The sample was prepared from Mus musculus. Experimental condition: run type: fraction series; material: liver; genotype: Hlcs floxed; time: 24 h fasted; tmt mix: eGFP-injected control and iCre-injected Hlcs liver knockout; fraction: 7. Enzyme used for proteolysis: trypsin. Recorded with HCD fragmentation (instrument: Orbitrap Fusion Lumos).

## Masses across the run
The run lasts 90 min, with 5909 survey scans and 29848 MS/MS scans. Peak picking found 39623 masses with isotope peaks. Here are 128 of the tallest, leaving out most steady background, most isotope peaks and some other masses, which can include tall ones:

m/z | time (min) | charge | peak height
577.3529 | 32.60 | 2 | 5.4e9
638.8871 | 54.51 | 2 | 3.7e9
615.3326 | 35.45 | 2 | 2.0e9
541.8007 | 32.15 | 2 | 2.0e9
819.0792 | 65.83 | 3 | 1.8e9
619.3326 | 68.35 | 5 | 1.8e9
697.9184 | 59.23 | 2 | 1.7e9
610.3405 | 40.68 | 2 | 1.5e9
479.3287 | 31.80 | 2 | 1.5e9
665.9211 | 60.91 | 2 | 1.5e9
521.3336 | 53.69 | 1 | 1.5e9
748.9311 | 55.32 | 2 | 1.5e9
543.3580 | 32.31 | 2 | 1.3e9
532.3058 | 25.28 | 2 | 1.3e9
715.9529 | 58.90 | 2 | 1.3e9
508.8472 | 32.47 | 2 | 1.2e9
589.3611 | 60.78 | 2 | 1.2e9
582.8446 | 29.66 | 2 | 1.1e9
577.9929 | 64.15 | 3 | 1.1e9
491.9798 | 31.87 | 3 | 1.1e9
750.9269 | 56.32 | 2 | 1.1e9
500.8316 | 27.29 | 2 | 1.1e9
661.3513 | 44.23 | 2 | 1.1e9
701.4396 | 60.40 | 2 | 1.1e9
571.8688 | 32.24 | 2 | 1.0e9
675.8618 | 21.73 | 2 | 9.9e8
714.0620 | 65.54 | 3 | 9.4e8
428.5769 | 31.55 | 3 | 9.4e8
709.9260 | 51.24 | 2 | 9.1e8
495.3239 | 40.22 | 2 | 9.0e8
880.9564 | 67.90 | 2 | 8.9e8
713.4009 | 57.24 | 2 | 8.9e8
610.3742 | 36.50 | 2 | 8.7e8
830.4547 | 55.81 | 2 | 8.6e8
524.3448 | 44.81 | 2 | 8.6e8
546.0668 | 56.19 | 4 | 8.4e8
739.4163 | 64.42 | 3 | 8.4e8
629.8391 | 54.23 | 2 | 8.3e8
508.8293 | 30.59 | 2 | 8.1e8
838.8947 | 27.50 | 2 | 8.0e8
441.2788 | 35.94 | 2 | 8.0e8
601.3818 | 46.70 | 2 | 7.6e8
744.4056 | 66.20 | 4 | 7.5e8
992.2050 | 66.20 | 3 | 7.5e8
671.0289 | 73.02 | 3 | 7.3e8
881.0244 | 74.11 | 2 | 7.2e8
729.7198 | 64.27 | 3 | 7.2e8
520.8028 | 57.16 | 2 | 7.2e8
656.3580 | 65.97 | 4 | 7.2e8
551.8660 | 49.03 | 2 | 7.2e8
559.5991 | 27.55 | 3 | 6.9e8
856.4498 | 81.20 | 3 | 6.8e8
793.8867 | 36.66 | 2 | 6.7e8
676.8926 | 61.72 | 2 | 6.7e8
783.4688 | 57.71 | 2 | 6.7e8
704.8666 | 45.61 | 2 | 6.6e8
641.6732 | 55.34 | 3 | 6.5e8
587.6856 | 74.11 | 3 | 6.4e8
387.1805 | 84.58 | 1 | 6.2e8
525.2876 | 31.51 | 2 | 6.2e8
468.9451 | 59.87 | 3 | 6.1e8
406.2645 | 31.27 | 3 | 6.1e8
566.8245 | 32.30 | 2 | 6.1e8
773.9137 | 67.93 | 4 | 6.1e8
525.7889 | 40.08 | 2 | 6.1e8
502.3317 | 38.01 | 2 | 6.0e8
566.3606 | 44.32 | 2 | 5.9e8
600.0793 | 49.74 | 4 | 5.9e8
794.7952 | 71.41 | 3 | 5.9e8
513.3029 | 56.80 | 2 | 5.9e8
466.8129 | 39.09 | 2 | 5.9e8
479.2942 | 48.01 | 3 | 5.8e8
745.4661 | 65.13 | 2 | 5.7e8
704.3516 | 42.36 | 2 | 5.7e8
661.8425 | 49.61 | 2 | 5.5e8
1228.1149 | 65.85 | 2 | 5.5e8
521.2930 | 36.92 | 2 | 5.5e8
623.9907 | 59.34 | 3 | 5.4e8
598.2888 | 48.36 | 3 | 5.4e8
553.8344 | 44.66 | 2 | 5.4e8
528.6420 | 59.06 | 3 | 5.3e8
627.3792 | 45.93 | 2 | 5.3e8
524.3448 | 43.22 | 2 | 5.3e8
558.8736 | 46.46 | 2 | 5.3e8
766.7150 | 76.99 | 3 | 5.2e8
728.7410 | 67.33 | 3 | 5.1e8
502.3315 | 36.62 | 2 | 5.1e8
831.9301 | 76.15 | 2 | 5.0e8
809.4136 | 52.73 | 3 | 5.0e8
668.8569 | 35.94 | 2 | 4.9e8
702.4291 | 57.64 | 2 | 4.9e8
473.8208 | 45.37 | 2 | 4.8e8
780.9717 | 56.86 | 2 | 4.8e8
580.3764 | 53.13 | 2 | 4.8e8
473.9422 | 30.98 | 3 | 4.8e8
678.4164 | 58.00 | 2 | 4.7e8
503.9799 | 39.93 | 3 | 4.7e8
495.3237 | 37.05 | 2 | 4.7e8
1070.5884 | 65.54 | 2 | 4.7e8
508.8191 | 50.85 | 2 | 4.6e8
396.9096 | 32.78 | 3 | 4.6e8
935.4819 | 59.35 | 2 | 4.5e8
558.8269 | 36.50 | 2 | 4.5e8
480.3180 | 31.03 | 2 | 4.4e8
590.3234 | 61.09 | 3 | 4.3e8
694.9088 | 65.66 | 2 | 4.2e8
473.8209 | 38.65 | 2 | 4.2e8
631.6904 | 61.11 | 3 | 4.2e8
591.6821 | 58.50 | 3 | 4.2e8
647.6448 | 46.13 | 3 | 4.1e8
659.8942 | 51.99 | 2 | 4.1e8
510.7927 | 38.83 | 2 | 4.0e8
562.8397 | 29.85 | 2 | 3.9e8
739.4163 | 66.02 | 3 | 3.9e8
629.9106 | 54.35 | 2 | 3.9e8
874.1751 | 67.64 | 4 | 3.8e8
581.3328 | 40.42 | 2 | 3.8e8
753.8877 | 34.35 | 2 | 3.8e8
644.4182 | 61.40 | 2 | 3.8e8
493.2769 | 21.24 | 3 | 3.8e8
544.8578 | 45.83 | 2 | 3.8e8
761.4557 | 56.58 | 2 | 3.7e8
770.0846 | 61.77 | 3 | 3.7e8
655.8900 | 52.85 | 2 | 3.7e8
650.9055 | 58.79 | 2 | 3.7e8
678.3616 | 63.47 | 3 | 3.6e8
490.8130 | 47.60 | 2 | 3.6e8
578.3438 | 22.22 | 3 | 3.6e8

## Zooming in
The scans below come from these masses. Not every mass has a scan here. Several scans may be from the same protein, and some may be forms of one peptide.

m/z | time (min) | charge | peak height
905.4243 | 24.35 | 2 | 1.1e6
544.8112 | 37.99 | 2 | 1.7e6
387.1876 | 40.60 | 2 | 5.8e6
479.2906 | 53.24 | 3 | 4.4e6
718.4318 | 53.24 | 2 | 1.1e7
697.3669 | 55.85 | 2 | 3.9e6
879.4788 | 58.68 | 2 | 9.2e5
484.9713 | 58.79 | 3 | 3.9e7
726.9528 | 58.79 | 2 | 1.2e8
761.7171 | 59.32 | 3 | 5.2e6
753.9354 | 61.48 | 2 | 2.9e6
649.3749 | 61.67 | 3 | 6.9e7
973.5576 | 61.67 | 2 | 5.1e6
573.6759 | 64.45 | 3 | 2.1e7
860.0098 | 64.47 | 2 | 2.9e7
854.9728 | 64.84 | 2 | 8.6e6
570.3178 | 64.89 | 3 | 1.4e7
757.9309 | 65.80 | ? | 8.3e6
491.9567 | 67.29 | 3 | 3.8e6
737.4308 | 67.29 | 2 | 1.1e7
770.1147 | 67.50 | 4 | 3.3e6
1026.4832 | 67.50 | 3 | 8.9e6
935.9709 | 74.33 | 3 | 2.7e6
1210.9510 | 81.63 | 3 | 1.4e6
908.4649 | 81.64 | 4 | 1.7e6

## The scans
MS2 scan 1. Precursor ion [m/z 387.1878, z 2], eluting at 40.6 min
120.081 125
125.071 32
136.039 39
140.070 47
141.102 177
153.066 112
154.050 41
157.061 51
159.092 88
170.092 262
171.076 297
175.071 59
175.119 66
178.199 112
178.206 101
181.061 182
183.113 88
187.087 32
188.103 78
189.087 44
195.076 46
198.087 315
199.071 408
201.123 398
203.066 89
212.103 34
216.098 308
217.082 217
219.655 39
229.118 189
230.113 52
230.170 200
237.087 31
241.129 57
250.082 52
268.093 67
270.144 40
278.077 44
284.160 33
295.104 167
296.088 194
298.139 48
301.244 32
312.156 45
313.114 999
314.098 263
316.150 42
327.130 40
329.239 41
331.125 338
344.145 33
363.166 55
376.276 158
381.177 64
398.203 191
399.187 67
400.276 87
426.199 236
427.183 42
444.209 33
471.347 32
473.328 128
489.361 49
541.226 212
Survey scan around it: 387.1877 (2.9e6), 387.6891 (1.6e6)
Proposed peptide: unknown

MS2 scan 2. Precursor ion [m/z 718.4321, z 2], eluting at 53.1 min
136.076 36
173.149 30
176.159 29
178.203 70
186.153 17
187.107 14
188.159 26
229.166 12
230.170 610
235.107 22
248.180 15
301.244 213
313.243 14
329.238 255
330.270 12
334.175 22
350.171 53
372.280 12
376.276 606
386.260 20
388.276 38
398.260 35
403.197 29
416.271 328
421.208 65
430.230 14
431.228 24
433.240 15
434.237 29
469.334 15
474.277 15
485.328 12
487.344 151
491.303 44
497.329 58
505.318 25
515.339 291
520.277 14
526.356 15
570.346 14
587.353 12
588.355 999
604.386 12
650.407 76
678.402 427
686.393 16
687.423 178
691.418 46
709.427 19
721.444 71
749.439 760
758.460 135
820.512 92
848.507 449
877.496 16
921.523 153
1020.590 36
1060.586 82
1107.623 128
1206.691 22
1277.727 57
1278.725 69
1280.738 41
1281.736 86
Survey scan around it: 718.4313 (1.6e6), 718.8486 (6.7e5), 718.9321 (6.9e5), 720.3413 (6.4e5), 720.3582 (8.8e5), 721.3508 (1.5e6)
Proposed peptide: [+229.1629]-VSVYAVPDK[+229.1629] - very high
Protein: Endoplasmic reticulum aminopeptidase 1 (Erap1, Q9EQH2)
Fragment matches:
136.076 36 imm. Y
173.149 30 none
176.159 29 none
178.203 70 none
186.153 17 none
187.107 14 int(SV)
188.159 26 none
229.166 12 none
230.170 610 tag ion
235.107 22 int(YA)
248.180 15 none
301.244 213 a1+
313.243 14 none
329.238 255 b1+
330.270 12 none
334.175 22 int(VYA)
350.171 53 int(SVY)
372.280 12 none
376.276 606 y1+
386.260 20 none
388.276 38 a2+
398.260 35 b2-H2O+
403.197 29 none
416.271 328 b2+
421.208 65 int(SVYA)
430.230 14 none
431.228 24 int(YAVP)
433.240 15 none
434.237 29 none
469.334 15 none
474.277 15 y2-NH3+
485.328 12 none
487.344 151 a3+
491.303 44 y2+
497.329 58 b3-H2O+
505.318 25 none
515.339 291 b3+
520.277 14 none
526.356 15 none
570.346 14 y3-H2O+
587.353 12 none
588.355 999 y3+
604.386 12 none
650.407 76 a4+
678.402 427 b4+
686.393 16 none
687.423 178 y4+
691.418 46 none
709.427 19 p-H2O++
721.444 71 a5+
749.439 760 b5+
758.460 135 y5+
820.512 92 a6+
848.507 449 b6+
877.496 16 none
921.523 153 y6+
1020.590 36 y7+
1060.586 82 b8+
1107.623 128 y8+
1206.691 22 none
1277.727 57 none
1278.725 69 none
1280.738 41 none
1281.736 86 none

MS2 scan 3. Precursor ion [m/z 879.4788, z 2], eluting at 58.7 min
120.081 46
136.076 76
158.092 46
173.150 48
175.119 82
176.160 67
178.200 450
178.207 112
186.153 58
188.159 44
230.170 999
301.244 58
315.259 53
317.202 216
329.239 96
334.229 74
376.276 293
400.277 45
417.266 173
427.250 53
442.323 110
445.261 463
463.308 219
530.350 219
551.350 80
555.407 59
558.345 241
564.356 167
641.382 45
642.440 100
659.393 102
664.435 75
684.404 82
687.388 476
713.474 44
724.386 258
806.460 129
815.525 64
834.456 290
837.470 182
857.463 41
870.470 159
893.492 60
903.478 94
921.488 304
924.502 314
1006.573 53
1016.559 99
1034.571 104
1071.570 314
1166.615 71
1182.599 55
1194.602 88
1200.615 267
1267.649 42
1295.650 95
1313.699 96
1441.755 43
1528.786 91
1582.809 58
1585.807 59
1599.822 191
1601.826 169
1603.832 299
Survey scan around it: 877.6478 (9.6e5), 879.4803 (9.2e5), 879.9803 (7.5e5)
Proposed peptide: [+229.1629]-SQIEFSLC[+57.0215]TSK[+229.1629] - very high
Protein: Endoplasmic reticulum aminopeptidase 1 (Erap1, Q9EQH2)
Fragment matches:
120.081 46 imm. F
136.076 76 none
158.092 46 none
173.150 48 none
175.119 82 none
176.160 67 none
178.200 450 none
178.207 112 none
186.153 58 none
188.159 44 none
230.170 999 tag ion
301.244 58 none
315.259 53 none
317.202 216 b1+
329.239 96 none
334.229 74 none
376.276 293 y1+
400.277 45 none
417.266 173 a2+
427.250 53 b2-H2O+
442.323 110 none
445.261 463 b2+
463.308 219 y2+
530.350 219 a3+
551.350 80 none
555.407 59 none
558.345 241 b3+
564.356 167 y3+
641.382 45 none
642.440 100 none
659.393 102 a4+
664.435 75 none
684.404 82 none
687.388 476 b4+
713.474 44 none
724.386 258 y4+
806.460 129 a5+
815.525 64 none
834.456 290 b5+
837.470 182 y5+
857.463 41 none
870.470 159 p-H2O++
893.492 60 a6+
903.478 94 b6-H2O+
921.488 304 b6+
924.502 314 y6+
1006.573 53 a7+
1016.559 99 b7-H2O+
1034.571 104 b7+
1071.570 314 y7+
1166.615 71 a8+
1182.599 55 y8-H2O+
1194.602 88 b8+
1200.615 267 y8+
1267.649 42 a9+
1295.650 95 b9+
1313.699 96 y9+
1441.755 43 y10+
1528.786 91 none
1582.809 58 none
1585.807 59 none
1599.822 191 none
1601.826 169 none
1603.832 299 none

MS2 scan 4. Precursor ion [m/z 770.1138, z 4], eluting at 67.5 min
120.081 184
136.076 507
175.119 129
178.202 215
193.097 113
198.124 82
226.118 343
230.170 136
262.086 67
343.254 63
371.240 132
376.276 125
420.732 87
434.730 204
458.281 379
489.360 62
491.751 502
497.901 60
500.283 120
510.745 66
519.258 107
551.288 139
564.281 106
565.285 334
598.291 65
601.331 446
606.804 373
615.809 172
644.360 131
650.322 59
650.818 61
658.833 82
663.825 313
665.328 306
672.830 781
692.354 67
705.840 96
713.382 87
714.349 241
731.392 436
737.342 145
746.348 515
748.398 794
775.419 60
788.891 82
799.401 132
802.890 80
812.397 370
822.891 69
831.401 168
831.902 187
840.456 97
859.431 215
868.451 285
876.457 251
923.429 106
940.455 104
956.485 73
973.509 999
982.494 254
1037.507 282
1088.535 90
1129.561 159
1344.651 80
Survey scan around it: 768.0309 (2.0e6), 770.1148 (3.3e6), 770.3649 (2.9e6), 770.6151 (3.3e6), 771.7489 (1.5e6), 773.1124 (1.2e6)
Proposed peptide: [+229.1629]-LDWSHNFTNM[+15.9949]LGYTDPQFTELM[+15.9949]R - very high
Protein: Citrate synthase, mitochondrial (Cs, Q9CZU6)
Fragment matches:
120.081 184 imm. F
136.076 507 imm. Y
175.119 129 y1+
178.202 215 none
193.097 113 none
198.124 82 int(PQ-CO)
226.118 343 int(PQ)
230.170 136 tag ion
262.086 67 int(NM[+15.9949])
343.254 63 b1+
371.240 132 y3-CH4SO+
376.276 125 none
420.732 87 none
434.730 204 b5++
458.281 379 b2+
489.360 62 none
491.751 502 b6++
497.901 60 none
500.283 120 y4-CH4SO+
510.745 66 y8-NH3++
519.258 107 y8++
551.288 139 none
564.281 106 y4+
565.285 334 b7++
598.291 65 none
601.331 446 y5-CH4SO+
606.804 373 b8-H2O++
615.809 172 b8++
644.360 131 b3+
650.322 59 none
650.818 61 none
658.833 82 none
663.825 313 b9-H2O++
665.328 306 y5+
672.830 781 b9++
692.354 67 none
705.840 96 none
713.382 87 b4-H2O+
714.349 241 none
731.392 436 b4+
737.342 145 y12++
746.348 515 b10++
748.398 794 y6-CH4SO+
775.419 60 none
788.891 82 none
799.401 132 none
802.890 80 b11++
812.397 370 y6+
822.891 69 b12-NH3++
831.401 168 b12++
831.902 187 b12++ M+1
840.456 97 a5+
859.431 215 none
868.451 285 b5+
876.457 251 y7-CH4SO+
923.429 106 y7-NH3+
940.455 104 y7+
956.485 73 none
973.509 999 y8-CH4SO+
982.494 254 b6+
1037.507 282 y8+
1088.535 90 y9-CH4SO+
1129.561 159 b7+
1344.651 80 b9+

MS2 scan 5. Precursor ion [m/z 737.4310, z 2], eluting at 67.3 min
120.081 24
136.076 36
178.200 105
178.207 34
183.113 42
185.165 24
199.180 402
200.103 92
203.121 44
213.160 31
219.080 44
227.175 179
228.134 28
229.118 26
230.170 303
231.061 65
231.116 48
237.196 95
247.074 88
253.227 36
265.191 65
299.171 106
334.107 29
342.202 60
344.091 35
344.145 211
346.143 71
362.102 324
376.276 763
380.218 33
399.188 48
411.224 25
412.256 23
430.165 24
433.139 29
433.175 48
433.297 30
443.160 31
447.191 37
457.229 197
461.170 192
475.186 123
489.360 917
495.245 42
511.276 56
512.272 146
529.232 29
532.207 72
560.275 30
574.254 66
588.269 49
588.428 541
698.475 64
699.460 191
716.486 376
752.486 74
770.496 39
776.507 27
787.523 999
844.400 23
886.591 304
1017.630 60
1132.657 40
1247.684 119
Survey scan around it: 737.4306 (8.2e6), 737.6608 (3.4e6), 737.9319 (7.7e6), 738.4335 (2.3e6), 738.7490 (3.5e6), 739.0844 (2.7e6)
Proposed peptide: LIDDMVAQVLK[+229.1629] - very high
Protein: Isocitrate dehydrogenase [NADP], mitochondrial (Idh2, P54071)
Fragment matches:
120.081 24 none
136.076 36 none
178.200 105 none
178.207 34 none
183.113 42 none
185.165 24 int(VL-CO)
199.180 402 a2+
200.103 92 int(AQ)
203.121 44 int(MV-CO)
213.160 31 int(VL)
219.080 44 int(DM-CO)
227.175 179 b2+
228.134 28 int(QV)
229.118 26 int(ID)
230.170 303 tag ion
231.061 65 int(DD)
231.116 48 int(MV)
237.196 95 none
247.074 88 int(DM)
253.227 36 none
265.191 65 none
299.171 106 int(VAQ)
334.107 29 none
342.202 60 b3+
344.091 35 none
344.145 211 int(IDD)
346.143 71 int(DMV)
362.102 324 int(DDM)
376.276 763 y1+
380.218 33 none
399.188 48 none
411.224 25 none
412.256 23 int(AQVL)
430.165 24 none
433.139 29 none
433.175 48 none
433.297 30 none
443.160 31 none
447.191 37 none
457.229 197 b4+
461.170 192 int(DDMV)
475.186 123 int(IDDM)
489.360 917 y2+
495.245 42 none
511.276 56 none
512.272 146 none
529.232 29 none
532.207 72 none
560.275 30 a5+
574.254 66 none
588.269 49 b5+
588.428 541 y3+
698.475 64 y4-H2O+
699.460 191 y4-NH3+
716.486 376 y4+
752.486 74 none
770.496 39 y5-NH3+
776.507 27 none
787.523 999 y5+
844.400 23 none
886.591 304 y6+
1017.630 60 y7+
1132.657 40 y8+
1247.684 119 y9+

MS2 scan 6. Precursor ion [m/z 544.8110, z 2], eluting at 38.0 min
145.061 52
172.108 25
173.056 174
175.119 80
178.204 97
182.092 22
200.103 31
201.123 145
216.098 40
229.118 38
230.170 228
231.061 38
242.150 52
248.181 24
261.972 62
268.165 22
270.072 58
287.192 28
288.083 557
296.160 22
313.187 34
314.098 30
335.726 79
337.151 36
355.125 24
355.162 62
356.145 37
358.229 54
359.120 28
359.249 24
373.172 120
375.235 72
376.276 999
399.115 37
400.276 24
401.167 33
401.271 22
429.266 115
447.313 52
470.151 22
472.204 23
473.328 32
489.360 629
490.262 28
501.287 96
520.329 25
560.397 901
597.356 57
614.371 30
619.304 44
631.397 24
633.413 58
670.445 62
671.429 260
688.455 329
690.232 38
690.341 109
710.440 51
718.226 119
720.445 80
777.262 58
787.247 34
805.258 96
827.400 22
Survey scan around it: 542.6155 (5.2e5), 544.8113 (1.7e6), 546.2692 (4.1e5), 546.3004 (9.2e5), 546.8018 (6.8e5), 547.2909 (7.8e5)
Proposed peptide: GDDLQAIK[+229.1629] - very high
Protein: Heterogeneous nuclear ribonucleoproteins C1/C2 (Hnrnpc, Q9Z204)
Fragment matches:
145.061 52 a2+
172.108 25 int(QA-CO)
173.056 174 b2+
175.119 80 none
178.204 97 none
182.092 22 none
200.103 31 int(QA)
201.123 145 int(DL-CO)
216.098 40 none
229.118 38 int(DL)
230.170 228 tag ion
231.061 38 int(DD)
242.150 52 int(LQ)
248.181 24 none
261.972 62 none
268.165 22 none
270.072 58 b3-H2O+
287.192 28 none
288.083 557 b3+
296.160 22 none
313.187 34 int(LQA)
314.098 30 none
335.726 79 none
337.151 36 none
355.125 24 none
355.162 62 none
356.145 37 none
358.229 54 none
359.120 28 none
359.249 24 y1-NH3+
373.172 120 a4+
375.235 72 none
376.276 999 y1+
399.115 37 none
400.276 24 none
401.167 33 b4+
401.271 22 y5++
429.266 115 none
447.313 52 none
470.151 22 none
472.204 23 int(DDLQ)
473.328 32 none
489.360 629 y2+
490.262 28 none
501.287 96 none
520.329 25 none
560.397 901 y3+
597.356 57 none
614.371 30 none
619.304 44 none
631.397 24 none
633.413 58 none
670.445 62 y4-H2O+
671.429 260 y4-NH3+
688.455 329 y4+
690.232 38 none
690.341 109 none
710.440 51 none
718.226 119 none
720.445 80 none
777.262 58 none
787.247 34 none
805.258 96 none
827.400 22 none

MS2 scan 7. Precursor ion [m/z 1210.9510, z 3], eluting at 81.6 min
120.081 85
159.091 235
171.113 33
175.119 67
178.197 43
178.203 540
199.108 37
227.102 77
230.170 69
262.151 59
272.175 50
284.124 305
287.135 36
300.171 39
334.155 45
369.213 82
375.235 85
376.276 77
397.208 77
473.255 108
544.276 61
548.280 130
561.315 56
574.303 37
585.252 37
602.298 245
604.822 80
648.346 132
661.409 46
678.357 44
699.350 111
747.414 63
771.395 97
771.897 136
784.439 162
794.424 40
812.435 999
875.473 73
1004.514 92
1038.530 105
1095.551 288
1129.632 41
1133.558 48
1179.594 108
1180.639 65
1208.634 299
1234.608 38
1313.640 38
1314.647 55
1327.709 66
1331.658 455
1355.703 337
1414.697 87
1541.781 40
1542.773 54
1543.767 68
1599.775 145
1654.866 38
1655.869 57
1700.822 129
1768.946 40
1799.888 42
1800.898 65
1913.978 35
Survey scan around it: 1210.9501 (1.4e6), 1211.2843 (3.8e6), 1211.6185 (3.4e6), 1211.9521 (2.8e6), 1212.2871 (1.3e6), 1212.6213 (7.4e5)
Proposed peptide: [+229.1629]-GGEEPLPEGLFWLLVTGQM[+15.9949]PTEEQVSWLSR - very high
Protein: Citrate synthase, mitochondrial (Cs, Q9CZU6)
Fragment matches:
120.081 85 imm. F
159.091 235 imm. W
171.113 33 int(GL)
175.119 67 y1+
178.197 43 none
178.203 540 none
199.108 37 int(PT)
227.102 77 int(EP)
230.170 69 tag ion
262.151 59 y2+
272.175 50 int(WL-CO)
284.124 305 int(PEG)
287.135 36 int(TGQ)
300.171 39 int(WL)
334.155 45 int(FW)
369.213 82 none
375.235 85 y3+
376.276 77 none
397.208 77 int(LPEG)
473.255 108 b3+
544.276 61 int(PEGLF)
548.280 130 none
561.315 56 y4+
574.303 37 a4+
585.252 37 int(PTEEQ)
602.298 245 b4+
604.822 80 none
648.346 132 y5+
661.409 46 none
678.357 44 none
699.350 111 b5+
747.414 63 y6+
771.395 97 none
771.897 136 none
784.439 162 a6+
794.424 40 b6-H2O+
812.435 999 b6+
875.473 73 y7+
1004.514 92 y8+
1038.530 105 b8+
1095.551 288 b9+
1129.632 41 none
1133.558 48 y9+
1179.594 108 none
1180.639 65 a10+
1208.634 299 b10+
1234.608 38 y10+
1313.640 38 y11-H2O+
1314.647 55 y11-H2O+ M+1
1327.709 66 a11+
1331.658 455 y11+
1355.703 337 b11+
1414.697 87 y12-CH4SO+
1541.781 40 b12+
1542.773 54 b12+ M+1
1543.767 68 b12+ M+2
1599.775 145 y14-CH4SO+
1654.866 38 b13+
1655.869 57 b13+ M+1
1700.822 129 y15-CH4SO+
1768.946 40 none
1799.888 42 y16-CH4SO+
1800.898 65 y16-CH4SO+ M+1
1913.978 35 none

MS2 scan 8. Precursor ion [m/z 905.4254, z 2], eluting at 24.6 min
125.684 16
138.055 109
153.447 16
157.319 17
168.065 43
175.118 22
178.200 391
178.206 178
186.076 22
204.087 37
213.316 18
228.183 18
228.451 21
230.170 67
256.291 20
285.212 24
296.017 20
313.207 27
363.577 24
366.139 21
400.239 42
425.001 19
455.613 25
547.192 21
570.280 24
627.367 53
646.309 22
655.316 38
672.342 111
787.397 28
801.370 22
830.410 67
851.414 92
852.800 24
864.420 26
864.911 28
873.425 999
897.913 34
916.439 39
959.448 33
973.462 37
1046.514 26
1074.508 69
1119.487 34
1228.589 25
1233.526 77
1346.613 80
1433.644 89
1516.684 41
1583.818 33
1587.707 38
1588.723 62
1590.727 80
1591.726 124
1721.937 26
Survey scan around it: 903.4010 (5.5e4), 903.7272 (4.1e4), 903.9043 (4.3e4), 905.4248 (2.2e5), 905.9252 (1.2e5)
Proposed peptide: [+229.1629]-M[+15.9949]SINC[+57.0215]EGTPGQQSR - high
Protein: Properdin (Cfp, P11680)
Fragment matches:
125.684 16 none
138.055 109 none
153.447 16 none
157.319 17 none
168.065 43 none
175.118 22 y1+
178.200 391 none
178.206 178 none
186.076 22 none
204.087 37 none
213.316 18 none
228.183 18 none
228.451 21 none
230.170 67 tag ion
256.291 20 none
285.212 24 none
296.017 20 none
313.207 27 none
363.577 24 none
366.139 21 none
400.239 42 b2-CH4SO+
425.001 19 none
455.613 25 none
547.192 21 none
570.280 24 none
627.367 53 b4-CH4SO+
646.309 22 none
655.316 38 y6-NH3+
672.342 111 y6+
787.397 28 b5-CH4SO+
801.370 22 none
830.410 67 y8+
851.414 92 none
852.800 24 none
864.420 26 none
864.911 28 none
873.425 999 p-CH4SO++
897.913 34 none
916.439 39 b6-CH4SO+
959.448 33 y9+
973.462 37 b7-CH4SO+
1046.514 26 none
1074.508 69 b8-CH4SO+
1119.487 34 y10+
1228.589 25 b10-CH4SO+
1233.526 77 y11+
1346.613 80 y12+
1433.644 89 y13+
1516.684 41 none
1583.818 33 none
1587.707 38 none
1588.723 62 none
1590.727 80 none
1591.726 124 none
1721.937 26 none

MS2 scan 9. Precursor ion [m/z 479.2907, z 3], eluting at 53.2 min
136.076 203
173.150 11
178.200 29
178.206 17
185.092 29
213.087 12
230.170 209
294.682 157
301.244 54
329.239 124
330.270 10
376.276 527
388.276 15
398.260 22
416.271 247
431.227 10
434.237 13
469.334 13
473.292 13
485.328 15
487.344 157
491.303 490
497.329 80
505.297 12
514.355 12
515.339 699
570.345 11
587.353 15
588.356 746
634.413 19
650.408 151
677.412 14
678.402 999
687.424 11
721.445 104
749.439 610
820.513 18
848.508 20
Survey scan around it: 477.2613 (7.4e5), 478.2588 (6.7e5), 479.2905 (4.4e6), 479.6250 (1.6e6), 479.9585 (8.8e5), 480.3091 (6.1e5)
Same neutral mass as scan 2, in a different charge state and at about the same time. Shared peaks include that scan's b3+, b4+, b5+, b6+, y1+, y2+, y3+ and y4+.
Proposed peptide: [+229.1629]-VSVYAVPDK[+229.1629] - very high
Protein: Endoplasmic reticulum aminopeptidase 1 (Erap1, Q9EQH2)
Fragment matches:
136.076 203 imm. Y
173.150 11 none
178.200 29 none
178.206 17 none
185.092 29 int(PD-CO)
213.087 12 int(PD)
230.170 209 tag ion
294.682 157 y3++
301.244 54 a1+
329.239 124 b1+
330.270 10 none
376.276 527 y1+
388.276 15 a2+
398.260 22 b2-H2O+
416.271 247 b2+
431.227 10 int(YAVP)
434.237 13 none
469.334 13 none
473.292 13 p-H2O+++
485.328 15 none
487.344 157 a3+
491.303 490 y2+
497.329 80 b3-H2O+
505.297 12 none
514.355 12 none
515.339 699 b3+
570.345 11 y3-H2O+
587.353 15 none
588.356 746 y3+
634.413 19 none
650.408 151 a4+
677.412 14 none
678.402 999 b4+
687.424 11 y4+
721.445 104 a5+
749.439 610 b5+
820.513 18 a6+
848.508 20 b6+

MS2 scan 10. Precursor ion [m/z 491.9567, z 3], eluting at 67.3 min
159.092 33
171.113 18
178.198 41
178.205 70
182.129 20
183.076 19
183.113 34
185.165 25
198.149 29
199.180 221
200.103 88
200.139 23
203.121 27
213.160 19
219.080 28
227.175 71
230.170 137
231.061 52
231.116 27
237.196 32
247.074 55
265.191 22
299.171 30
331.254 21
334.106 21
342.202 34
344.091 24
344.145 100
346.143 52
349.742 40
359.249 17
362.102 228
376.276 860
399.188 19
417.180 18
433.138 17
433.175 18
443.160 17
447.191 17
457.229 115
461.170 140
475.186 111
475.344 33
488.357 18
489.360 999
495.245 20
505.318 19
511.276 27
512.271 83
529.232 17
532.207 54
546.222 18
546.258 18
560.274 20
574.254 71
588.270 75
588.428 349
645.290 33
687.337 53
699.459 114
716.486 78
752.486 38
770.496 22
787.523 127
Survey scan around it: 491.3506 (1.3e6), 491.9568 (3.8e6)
The same neutral mass as scan 5, in a different charge state and at about the same time. The peaks in common include scan 5's b3+, b4+, b5+, y1+, y2+, y3+, y4+ and y5+.
Proposed peptide: LIDDMVAQVLK[+229.1629] - very high
Protein: Isocitrate dehydrogenase [NADP], mitochondrial (Idh2, P54071)
Fragment matches:
159.092 33 none
171.113 18 int(VA)
178.198 41 none
178.205 70 none
182.129 20 none
183.076 19 none
183.113 34 none
185.165 25 int(VL-CO)
198.149 29 none
199.180 221 a2+
200.103 88 int(AQ)
200.139 23 none
203.121 27 int(MV-CO)
213.160 19 int(VL)
219.080 28 int(DM-CO)
227.175 71 b2+
230.170 137 tag ion
231.061 52 int(DD)
231.116 27 int(MV)
237.196 32 none
247.074 55 int(DM)
265.191 22 none
299.171 30 int(VAQ)
331.254 21 none
334.106 21 none
342.202 34 b3+
344.091 24 none
344.145 100 int(IDD)
346.143 52 int(DMV)
349.742 40 none
359.249 17 y1-NH3+
362.102 228 int(DDM)
376.276 860 y1+
399.188 19 none
417.180 18 int(DMVA)
433.138 17 none
433.175 18 none
443.160 17 none
447.191 17 none
457.229 115 b4+
461.170 140 int(DDMV)
475.186 111 int(IDDM)
475.344 33 none
488.357 18 none
489.360 999 y2+
495.245 20 none
505.318 19 none
511.276 27 none
512.271 83 none
529.232 17 none
532.207 54 none
546.222 18 none
546.258 18 none
560.274 20 a5+
574.254 71 none
588.270 75 b5+
588.428 349 y3+
645.290 33 none
687.337 53 b6+
699.459 114 y4-NH3+
716.486 78 y4+
752.486 38 none
770.496 22 y5-NH3+
787.523 127 y5+

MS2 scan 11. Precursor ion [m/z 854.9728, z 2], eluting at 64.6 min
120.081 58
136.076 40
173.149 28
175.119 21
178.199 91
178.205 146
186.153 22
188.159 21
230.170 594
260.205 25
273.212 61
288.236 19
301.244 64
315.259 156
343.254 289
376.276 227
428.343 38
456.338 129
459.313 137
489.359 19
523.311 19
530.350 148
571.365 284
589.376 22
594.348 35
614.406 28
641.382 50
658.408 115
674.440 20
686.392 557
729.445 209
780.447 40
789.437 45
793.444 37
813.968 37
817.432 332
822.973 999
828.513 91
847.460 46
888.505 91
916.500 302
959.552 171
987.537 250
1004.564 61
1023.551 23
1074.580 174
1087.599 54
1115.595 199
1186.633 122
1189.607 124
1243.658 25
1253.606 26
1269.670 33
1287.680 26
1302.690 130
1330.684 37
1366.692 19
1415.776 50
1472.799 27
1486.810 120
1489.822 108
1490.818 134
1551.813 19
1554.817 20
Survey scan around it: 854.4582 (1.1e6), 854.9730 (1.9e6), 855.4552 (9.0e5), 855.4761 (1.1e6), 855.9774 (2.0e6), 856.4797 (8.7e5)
Proposed peptide: [+229.1629]-LIDDMVAQAM[+15.9949]K[+229.1629] - very high
Protein: Isocitrate dehydrogenase [NADP] cytoplasmic (Idh1, O88844)
Fragment matches:
120.081 58 none
136.076 40 none
173.149 28 none
175.119 21 none
178.199 91 none
178.205 146 none
186.153 22 none
188.159 21 none
230.170 594 tag ion
260.205 25 none
273.212 61 none
288.236 19 none
301.244 64 none
315.259 156 a1+
343.254 289 b1+
376.276 227 y1+
428.343 38 a2+
456.338 129 b2+
459.313 137 y2-CH4SO+
489.359 19 none
523.311 19 y2+
530.350 148 y3-CH4SO+
571.365 284 b3+
589.376 22 none
594.348 35 y3+
614.406 28 none
641.382 50 none
658.408 115 y4-CH4SO+
674.440 20 none
686.392 557 b4+
729.445 209 y5-CH4SO+
780.447 40 none
789.437 45 a5+
793.444 37 y5+
813.968 37 none
817.432 332 b5+
822.973 999 p-CH4SO++
828.513 91 y6-CH4SO+
847.460 46 none
888.505 91 a6+
916.500 302 b6+
959.552 171 y7-CH4SO+
987.537 250 b7+
1004.564 61 none
1023.551 23 y7+
1074.580 174 y8-CH4SO+
1087.599 54 a8+
1115.595 199 b8+
1186.633 122 b9+
1189.607 124 y9-CH4SO+
1243.658 25 none
1253.606 26 y9+
1269.670 33 b10-CH4SO+
1287.680 26 none
1302.690 130 y10-CH4SO+
1330.684 37 none
1366.692 19 y10+
1415.776 50 none
1472.799 27 none
1486.810 120 none
1489.822 108 none
1490.818 134 none
1551.813 19 none
1554.817 20 none

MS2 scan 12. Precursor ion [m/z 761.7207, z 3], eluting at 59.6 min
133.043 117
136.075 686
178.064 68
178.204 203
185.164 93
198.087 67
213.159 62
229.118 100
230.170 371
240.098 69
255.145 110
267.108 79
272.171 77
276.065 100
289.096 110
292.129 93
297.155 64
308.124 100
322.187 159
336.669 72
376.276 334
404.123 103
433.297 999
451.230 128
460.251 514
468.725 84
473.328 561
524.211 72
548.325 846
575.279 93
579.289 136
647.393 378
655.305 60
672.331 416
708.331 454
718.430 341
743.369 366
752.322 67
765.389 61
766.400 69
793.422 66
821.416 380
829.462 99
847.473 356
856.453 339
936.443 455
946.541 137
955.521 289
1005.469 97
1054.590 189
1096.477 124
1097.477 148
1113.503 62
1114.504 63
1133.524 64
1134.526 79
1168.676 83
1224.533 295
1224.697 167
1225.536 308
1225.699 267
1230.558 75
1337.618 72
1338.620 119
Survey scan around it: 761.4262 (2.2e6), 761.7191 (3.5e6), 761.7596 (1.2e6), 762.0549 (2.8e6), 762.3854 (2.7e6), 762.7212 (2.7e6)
Proposed peptide: ALHEQEIDC[+57.0215]QLVEAVDGK[+229.1629] - very high
Protein: Procollagen galactosyltransferase 1 (Colgalt1, Q8K297)
Fragment matches:
133.043 117 imm. C(cam)
136.075 686 none
178.064 68 none
178.204 203 none
185.164 93 int(LV-CO)
198.087 67 none
213.159 62 int(LV)
229.118 100 int(ID)
230.170 371 tag ion
240.098 69 none
255.145 110 none
267.108 79 int(HE)
272.171 77 none
276.065 100 int(DC[+57.0215])
289.096 110 int(C[+57.0215]Q)
292.129 93 none
297.155 64 none
308.124 100 none
322.187 159 b3+
336.669 72 none
376.276 334 y1+
404.123 103 int(DC[+57.0215]Q)
433.297 999 y2+
451.230 128 b4+
460.251 514 none
468.725 84 b8++
473.328 561 none
524.211 72 int(HEQE)
548.325 846 y3+
575.279 93 none
579.289 136 b5+
647.393 378 y4+
655.305 60 none
672.331 416 none
708.331 454 b6+
718.430 341 y5+
743.369 366 none
752.322 67 none
765.389 61 none
766.400 69 none
793.422 66 a7+
821.416 380 b7+
829.462 99 y6-H2O+
847.473 356 y6+
856.453 339 none
936.443 455 b8+
946.541 137 y7+
955.521 289 none
1005.469 97 none
1054.590 189 none
1096.477 124 b9+
1097.477 148 b9+ M+1
1113.503 62 none
1114.504 63 none
1133.524 64 none
1134.526 79 none
1168.676 83 none
1224.533 295 b10+
1224.697 167 none
1225.536 308 b10+ M+1
1225.699 267 none
1230.558 75 none
1337.618 72 b11+
1338.620 119 none

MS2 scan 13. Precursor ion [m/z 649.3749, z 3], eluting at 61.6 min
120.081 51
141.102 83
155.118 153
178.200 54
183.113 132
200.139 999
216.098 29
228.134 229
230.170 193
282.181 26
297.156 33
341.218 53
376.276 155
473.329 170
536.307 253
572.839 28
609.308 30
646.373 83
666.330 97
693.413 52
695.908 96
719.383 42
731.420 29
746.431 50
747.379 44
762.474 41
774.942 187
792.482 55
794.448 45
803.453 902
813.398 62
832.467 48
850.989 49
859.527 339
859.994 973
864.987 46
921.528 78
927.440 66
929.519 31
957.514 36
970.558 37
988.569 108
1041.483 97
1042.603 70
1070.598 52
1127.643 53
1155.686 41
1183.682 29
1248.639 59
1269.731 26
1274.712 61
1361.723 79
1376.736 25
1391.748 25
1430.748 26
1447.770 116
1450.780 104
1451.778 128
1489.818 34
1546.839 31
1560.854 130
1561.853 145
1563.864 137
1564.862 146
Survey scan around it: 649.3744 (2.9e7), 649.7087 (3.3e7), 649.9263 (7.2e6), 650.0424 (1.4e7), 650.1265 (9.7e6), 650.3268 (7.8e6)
Proposed peptide: NILGGTVFREPIIC[+57.0215]K[+229.1629] - very high
Protein: Isocitrate dehydrogenase [NADP], mitochondrial (Idh2, P54071)
Fragment matches:
120.081 51 imm. F
141.102 83 none
155.118 153 none
178.200 54 none
183.113 132 none
200.139 999 a2+
216.098 29 int(GGT)
228.134 229 b2+
230.170 193 tag ion
282.181 26 none
297.156 33 none
341.218 53 b3+
376.276 155 y1+
473.329 170 none
536.307 253 y2+
572.839 28 y7++
609.308 30 none
646.373 83 y8++
666.330 97 none
693.413 52 none
695.908 96 y9++
719.383 42 none
731.420 29 none
746.431 50 y10++
747.379 44 none
762.474 41 y4+
774.942 187 y11++
792.482 55 none
794.448 45 y12-H2O++
803.453 902 y12++
813.398 62 none
832.467 48 none
850.989 49 y13-H2O++
859.527 339 y5+
859.994 973 y13++
864.987 46 none
921.528 78 none
927.440 66 none
929.519 31 none
957.514 36 none
970.558 37 y6-H2O+
988.569 108 y6+
1041.483 97 none
1042.603 70 none
1070.598 52 none
1127.643 53 y7-NH3+
1155.686 41 none
1183.682 29 none
1248.639 59 none
1269.731 26 none
1274.712 61 y8-NH3+
1361.723 79 none
1376.736 25 none
1391.748 25 none
1430.748 26 none
1447.770 116 none
1450.780 104 none
1451.778 128 none
1489.818 34 none
1546.839 31 none
1560.854 130 none
1561.853 145 none
1563.864 137 none
1564.862 146 none

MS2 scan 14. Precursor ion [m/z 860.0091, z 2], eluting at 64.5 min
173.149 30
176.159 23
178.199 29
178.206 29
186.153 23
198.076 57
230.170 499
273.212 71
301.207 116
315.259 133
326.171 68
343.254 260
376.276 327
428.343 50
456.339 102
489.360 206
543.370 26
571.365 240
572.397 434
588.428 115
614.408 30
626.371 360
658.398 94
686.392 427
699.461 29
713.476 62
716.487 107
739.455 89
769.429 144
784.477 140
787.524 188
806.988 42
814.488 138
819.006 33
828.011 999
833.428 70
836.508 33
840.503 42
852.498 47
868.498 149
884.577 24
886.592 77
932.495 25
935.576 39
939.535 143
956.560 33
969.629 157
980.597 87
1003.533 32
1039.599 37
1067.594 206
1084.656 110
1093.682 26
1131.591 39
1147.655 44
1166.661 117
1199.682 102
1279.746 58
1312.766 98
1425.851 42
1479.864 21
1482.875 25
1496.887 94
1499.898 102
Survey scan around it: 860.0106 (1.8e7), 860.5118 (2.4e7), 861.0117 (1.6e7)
Compared with scan 10, the neutral mass is about 245.16 Da heavier. The peaks in common include that scan's y1+, y2+, y3+, y4+ and y5+. Moved by the same mass: that scan's b5+ to 833.428, b6+ to 932.495.
Proposed peptide: [+229.1629]-LIDDM[+15.9949]VAQVLK[+229.1629] - very high
Protein: Isocitrate dehydrogenase [NADP], mitochondrial (Idh2, P54071)
Fragment matches:
173.149 30 none
176.159 23 none
178.199 29 none
178.206 29 none
186.153 23 none
198.076 57 none
230.170 499 tag ion
273.212 71 none
301.207 116 none
315.259 133 a1+
326.171 68 none
343.254 260 b1+
376.276 327 y1+
428.343 50 a2+
456.339 102 b2+
489.360 206 y2+
543.370 26 a3+
571.365 240 b3+
572.397 434 none
588.428 115 y3+
614.408 30 none
626.371 360 none
658.398 94 a4+
686.392 427 b4+
699.461 29 y4-NH3+
713.476 62 none
716.487 107 y4+
739.455 89 none
769.429 144 b5-CH4SO+
784.477 140 none
787.524 188 y5+
806.988 42 none
814.488 138 none
819.006 33 none
828.011 999 p-CH4SO++
833.428 70 b5+
836.508 33 none
840.503 42 none
852.498 47 none
868.498 149 b6-CH4SO+
884.577 24 none
886.592 77 y6+
932.495 25 b6+
935.576 39 none
939.535 143 b7-CH4SO+
956.560 33 none
969.629 157 y7-CH4SO+
980.597 87 none
1003.533 32 b7+
1039.599 37 none
1067.594 206 b8-CH4SO+
1084.656 110 y8-CH4SO+
1093.682 26 none
1131.591 39 b8+
1147.655 44 none
1166.661 117 b9-CH4SO+
1199.682 102 y9-CH4SO+
1279.746 58 b10-CH4SO+
1312.766 98 y10-CH4SO+
1425.851 42 none
1479.864 21 none
1482.875 25 none
1496.887 94 none
1499.898 102 none
Apparently also in the isolation window: [+229.1629]-APLDIPVPDPVK[+229.1629] (2+, m/z 860.03): 572.397 y3+; 626.371 b4+; 739.455 b5+; 784.477 y5+; 836.508 b6+; 935.576 b7+; 980.597 y7+; 1093.682 y8+; 1147.655 b9+

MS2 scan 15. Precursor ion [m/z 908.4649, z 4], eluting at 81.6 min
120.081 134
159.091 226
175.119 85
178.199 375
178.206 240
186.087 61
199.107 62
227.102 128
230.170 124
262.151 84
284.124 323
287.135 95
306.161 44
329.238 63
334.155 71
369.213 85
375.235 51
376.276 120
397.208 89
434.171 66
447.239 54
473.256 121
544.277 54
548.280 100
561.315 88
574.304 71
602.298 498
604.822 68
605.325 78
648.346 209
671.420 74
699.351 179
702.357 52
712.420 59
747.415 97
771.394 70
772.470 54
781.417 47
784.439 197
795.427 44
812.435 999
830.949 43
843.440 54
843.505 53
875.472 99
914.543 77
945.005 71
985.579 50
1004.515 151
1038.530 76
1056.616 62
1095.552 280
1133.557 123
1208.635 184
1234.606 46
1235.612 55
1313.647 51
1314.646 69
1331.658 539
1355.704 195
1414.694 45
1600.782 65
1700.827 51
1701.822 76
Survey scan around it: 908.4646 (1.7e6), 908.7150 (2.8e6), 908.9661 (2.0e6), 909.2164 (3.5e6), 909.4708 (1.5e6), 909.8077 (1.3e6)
Same neutral mass as scan 7, in a different charge state and at about the same time. Shared peaks include that scan's y4+, y5+, y6+, y7+, y8+, y9+, y10+ and y11+.
Proposed peptide: [+229.1629]-GGEEPLPEGLFWLLVTGQM[+15.9949]PTEEQVSWLSR - very high
Protein: Citrate synthase, mitochondrial (Cs, Q9CZU6)
Fragment matches:
120.081 134 imm. F
159.091 226 imm. W
175.119 85 y1+
178.199 375 none
178.206 240 none
186.087 61 int(GQ)
199.107 62 int(PT)
227.102 128 int(EP)
230.170 124 tag ion
262.151 84 y2+
284.124 323 int(PEG)
287.135 95 int(TGQ)
306.161 44 int(FW-CO)
329.238 63 none
334.155 71 int(FW)
369.213 85 none
375.235 51 y3+
376.276 120 none
397.208 89 int(LPEG)
434.171 66 int(TGQM[+15.9949])
447.239 54 int(LFW)
473.256 121 b3+
544.277 54 int(PEGLF)
548.280 100 none
561.315 88 y4+
574.304 71 a4+
602.298 498 b4+
604.822 68 none
605.325 78 none
648.346 209 y5+
671.420 74 none
699.351 179 b5+
702.357 52 none
712.420 59 none
747.415 97 y6+
771.394 70 none
772.470 54 none
781.417 47 none
784.439 197 a6+
795.427 44 none
812.435 999 b6+
830.949 43 none
843.440 54 none
843.505 53 none
875.472 99 y7+
914.543 77 none
945.005 71 none
985.579 50 none
1004.515 151 y8+
1038.530 76 b8+
1056.616 62 none
1095.552 280 b9+
1133.557 123 y9+
1208.635 184 b10+
1234.606 46 y10+
1235.612 55 y10+ M+1
1313.647 51 y11-H2O+
1314.646 69 y11-H2O+ M+1
1331.658 539 y11+
1355.704 195 b11+
1414.694 45 y12-CH4SO+
1600.782 65 none
1700.827 51 y15-CH4SO+
1701.822 76 y15-CH4SO+ M+1

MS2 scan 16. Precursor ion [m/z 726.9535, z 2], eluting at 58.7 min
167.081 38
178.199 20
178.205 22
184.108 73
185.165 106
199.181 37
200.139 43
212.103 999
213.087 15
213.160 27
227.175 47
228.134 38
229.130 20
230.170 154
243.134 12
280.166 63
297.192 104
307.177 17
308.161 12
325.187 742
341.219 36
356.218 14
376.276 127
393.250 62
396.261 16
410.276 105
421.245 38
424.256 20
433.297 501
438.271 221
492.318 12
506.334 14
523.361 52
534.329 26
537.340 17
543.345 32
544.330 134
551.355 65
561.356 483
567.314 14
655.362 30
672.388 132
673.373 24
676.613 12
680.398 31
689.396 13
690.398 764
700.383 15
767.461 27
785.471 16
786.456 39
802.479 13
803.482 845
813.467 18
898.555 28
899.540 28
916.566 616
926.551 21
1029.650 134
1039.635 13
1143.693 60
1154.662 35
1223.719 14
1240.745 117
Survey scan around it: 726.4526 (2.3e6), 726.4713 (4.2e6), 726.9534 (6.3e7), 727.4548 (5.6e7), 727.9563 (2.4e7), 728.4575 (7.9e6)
Proposed peptide: IVPNILLEQGK[+229.1629] - very high
Protein: Citrate synthase, mitochondrial (Cs, Q9CZU6)
Fragment matches:
167.081 38 none
178.199 20 none
178.205 22 none
184.108 73 int(PN-CO)
185.165 106 a2+
199.181 37 int(IL-CO)
200.139 43 int(NI-CO)
212.103 999 int(PN)
213.087 15 none
213.160 27 b2+
227.175 47 int(IL)
228.134 38 int(NI)
229.130 20 none
230.170 154 tag ion
243.134 12 int(LE)
280.166 63 none
297.192 104 none
307.177 17 none
308.161 12 none
325.187 742 int(PNI)
341.219 36 int(NIL)
356.218 14 int(LLE)
376.276 127 y1+
393.250 62 none
396.261 16 a4+
410.276 105 none
421.245 38 none
424.256 20 b4+
433.297 501 y2+
438.271 221 int(PNIL)
492.318 12 none
506.334 14 none
523.361 52 none
534.329 26 none
537.340 17 b5+
543.345 32 y3-H2O+
544.330 134 y3-NH3+
551.355 65 int(PNILL)
561.356 483 y3+
567.314 14 none
655.362 30 none
672.388 132 y4-H2O+
673.373 24 y4-NH3+
676.613 12 none
680.398 31 int(PNILLE)
689.396 13 none
690.398 764 y4+
700.383 15 none
767.461 27 none
785.471 16 y5-H2O+
786.456 39 y5-NH3+
802.479 13 none
803.482 845 y5+
813.467 18 none
898.555 28 y6-H2O+
899.540 28 y6-NH3+
916.566 616 y6+
926.551 21 none
1029.650 134 y7+
1039.635 13 none
1143.693 60 y8+
1154.662 35 none
1223.719 14 y9-NH3+
1240.745 117 y9+

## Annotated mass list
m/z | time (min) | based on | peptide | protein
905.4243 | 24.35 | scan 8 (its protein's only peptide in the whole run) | [+229.1629]-M[+15.9949]SINC[+57.0215]EGTPGQQSR | Cfp (rests on one peptide)
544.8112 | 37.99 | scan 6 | GDDLQAIK[+229.1629] | Hnrnpc
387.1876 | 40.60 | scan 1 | not assigned | -
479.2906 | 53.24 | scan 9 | [+229.1629]-VSVYAVPDK[+229.1629] | Erap1
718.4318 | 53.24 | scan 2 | [+229.1629]-VSVYAVPDK[+229.1629] | Erap1
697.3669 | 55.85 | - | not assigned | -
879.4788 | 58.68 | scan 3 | [+229.1629]-SQIEFSLC[+57.0215]TSK[+229.1629] | Erap1
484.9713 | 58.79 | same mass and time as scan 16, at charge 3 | IVPNILLEQGK[+229.1629] | Cs
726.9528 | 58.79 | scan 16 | IVPNILLEQGK[+229.1629] | Cs
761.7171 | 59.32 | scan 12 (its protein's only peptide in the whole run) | ALHEQEIDC[+57.0215]QLVEAVDGK[+229.1629] | Colgalt1 (rests on one peptide)
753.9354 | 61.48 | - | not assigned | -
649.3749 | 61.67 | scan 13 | NILGGTVFREPIIC[+57.0215]K[+229.1629] | Idh2
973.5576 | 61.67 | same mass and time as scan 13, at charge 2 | NILGGTVFREPIIC[+57.0215]K[+229.1629] | Idh2
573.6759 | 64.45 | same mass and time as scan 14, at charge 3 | [+229.1629]-LIDDM[+15.9949]VAQVLK[+229.1629] | Idh2
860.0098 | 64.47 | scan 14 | [+229.1629]-LIDDM[+15.9949]VAQVLK[+229.1629] | Idh2
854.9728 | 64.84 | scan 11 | [+229.1629]-LIDDMVAQAM[+15.9949]K[+229.1629] | Idh1
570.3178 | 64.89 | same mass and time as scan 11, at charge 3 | [+229.1629]-LIDDMVAQAM[+15.9949]K[+229.1629] | Idh1
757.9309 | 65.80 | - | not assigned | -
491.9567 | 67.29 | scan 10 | LIDDMVAQVLK[+229.1629] | Idh2
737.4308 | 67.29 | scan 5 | LIDDMVAQVLK[+229.1629] | Idh2
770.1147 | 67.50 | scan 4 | [+229.1629]-LDWSHNFTNM[+15.9949]LGYTDPQFTELM[+15.9949]R | Cs
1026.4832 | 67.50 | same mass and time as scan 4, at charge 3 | [+229.1629]-LDWSHNFTNM[+15.9949]LGYTDPQFTELM[+15.9949]R | Cs
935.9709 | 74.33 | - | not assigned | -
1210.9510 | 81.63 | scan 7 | [+229.1629]-GGEEPLPEGLFWLLVTGQM[+15.9949]PTEEQVSWLSR | Cs
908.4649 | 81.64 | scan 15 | [+229.1629]-GGEEPLPEGLFWLLVTGQM[+15.9949]PTEEQVSWLSR | Cs

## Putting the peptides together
- Scans 2, 3 and 9: 2 peptides of Endoplasmic reticulum aminopeptidase 1 (Erap1, Q9EQH2). These scans cover residues 256-264 and 788-798 of its 930 residues.
- Scans 4, 7, 15 and 16: 3 peptides of Citrate synthase, mitochondrial (Cs, Q9CZU6). These scans cover residues 110-139, 234-256 and 383-393 of its 464 residues.
- Scans 5, 10, 13 and 14: 2 peptides of Isocitrate dehydrogenase [NADP], mitochondrial (Idh2, P54071). These scans cover residues 141-155 and 289-299 of its 452 residues.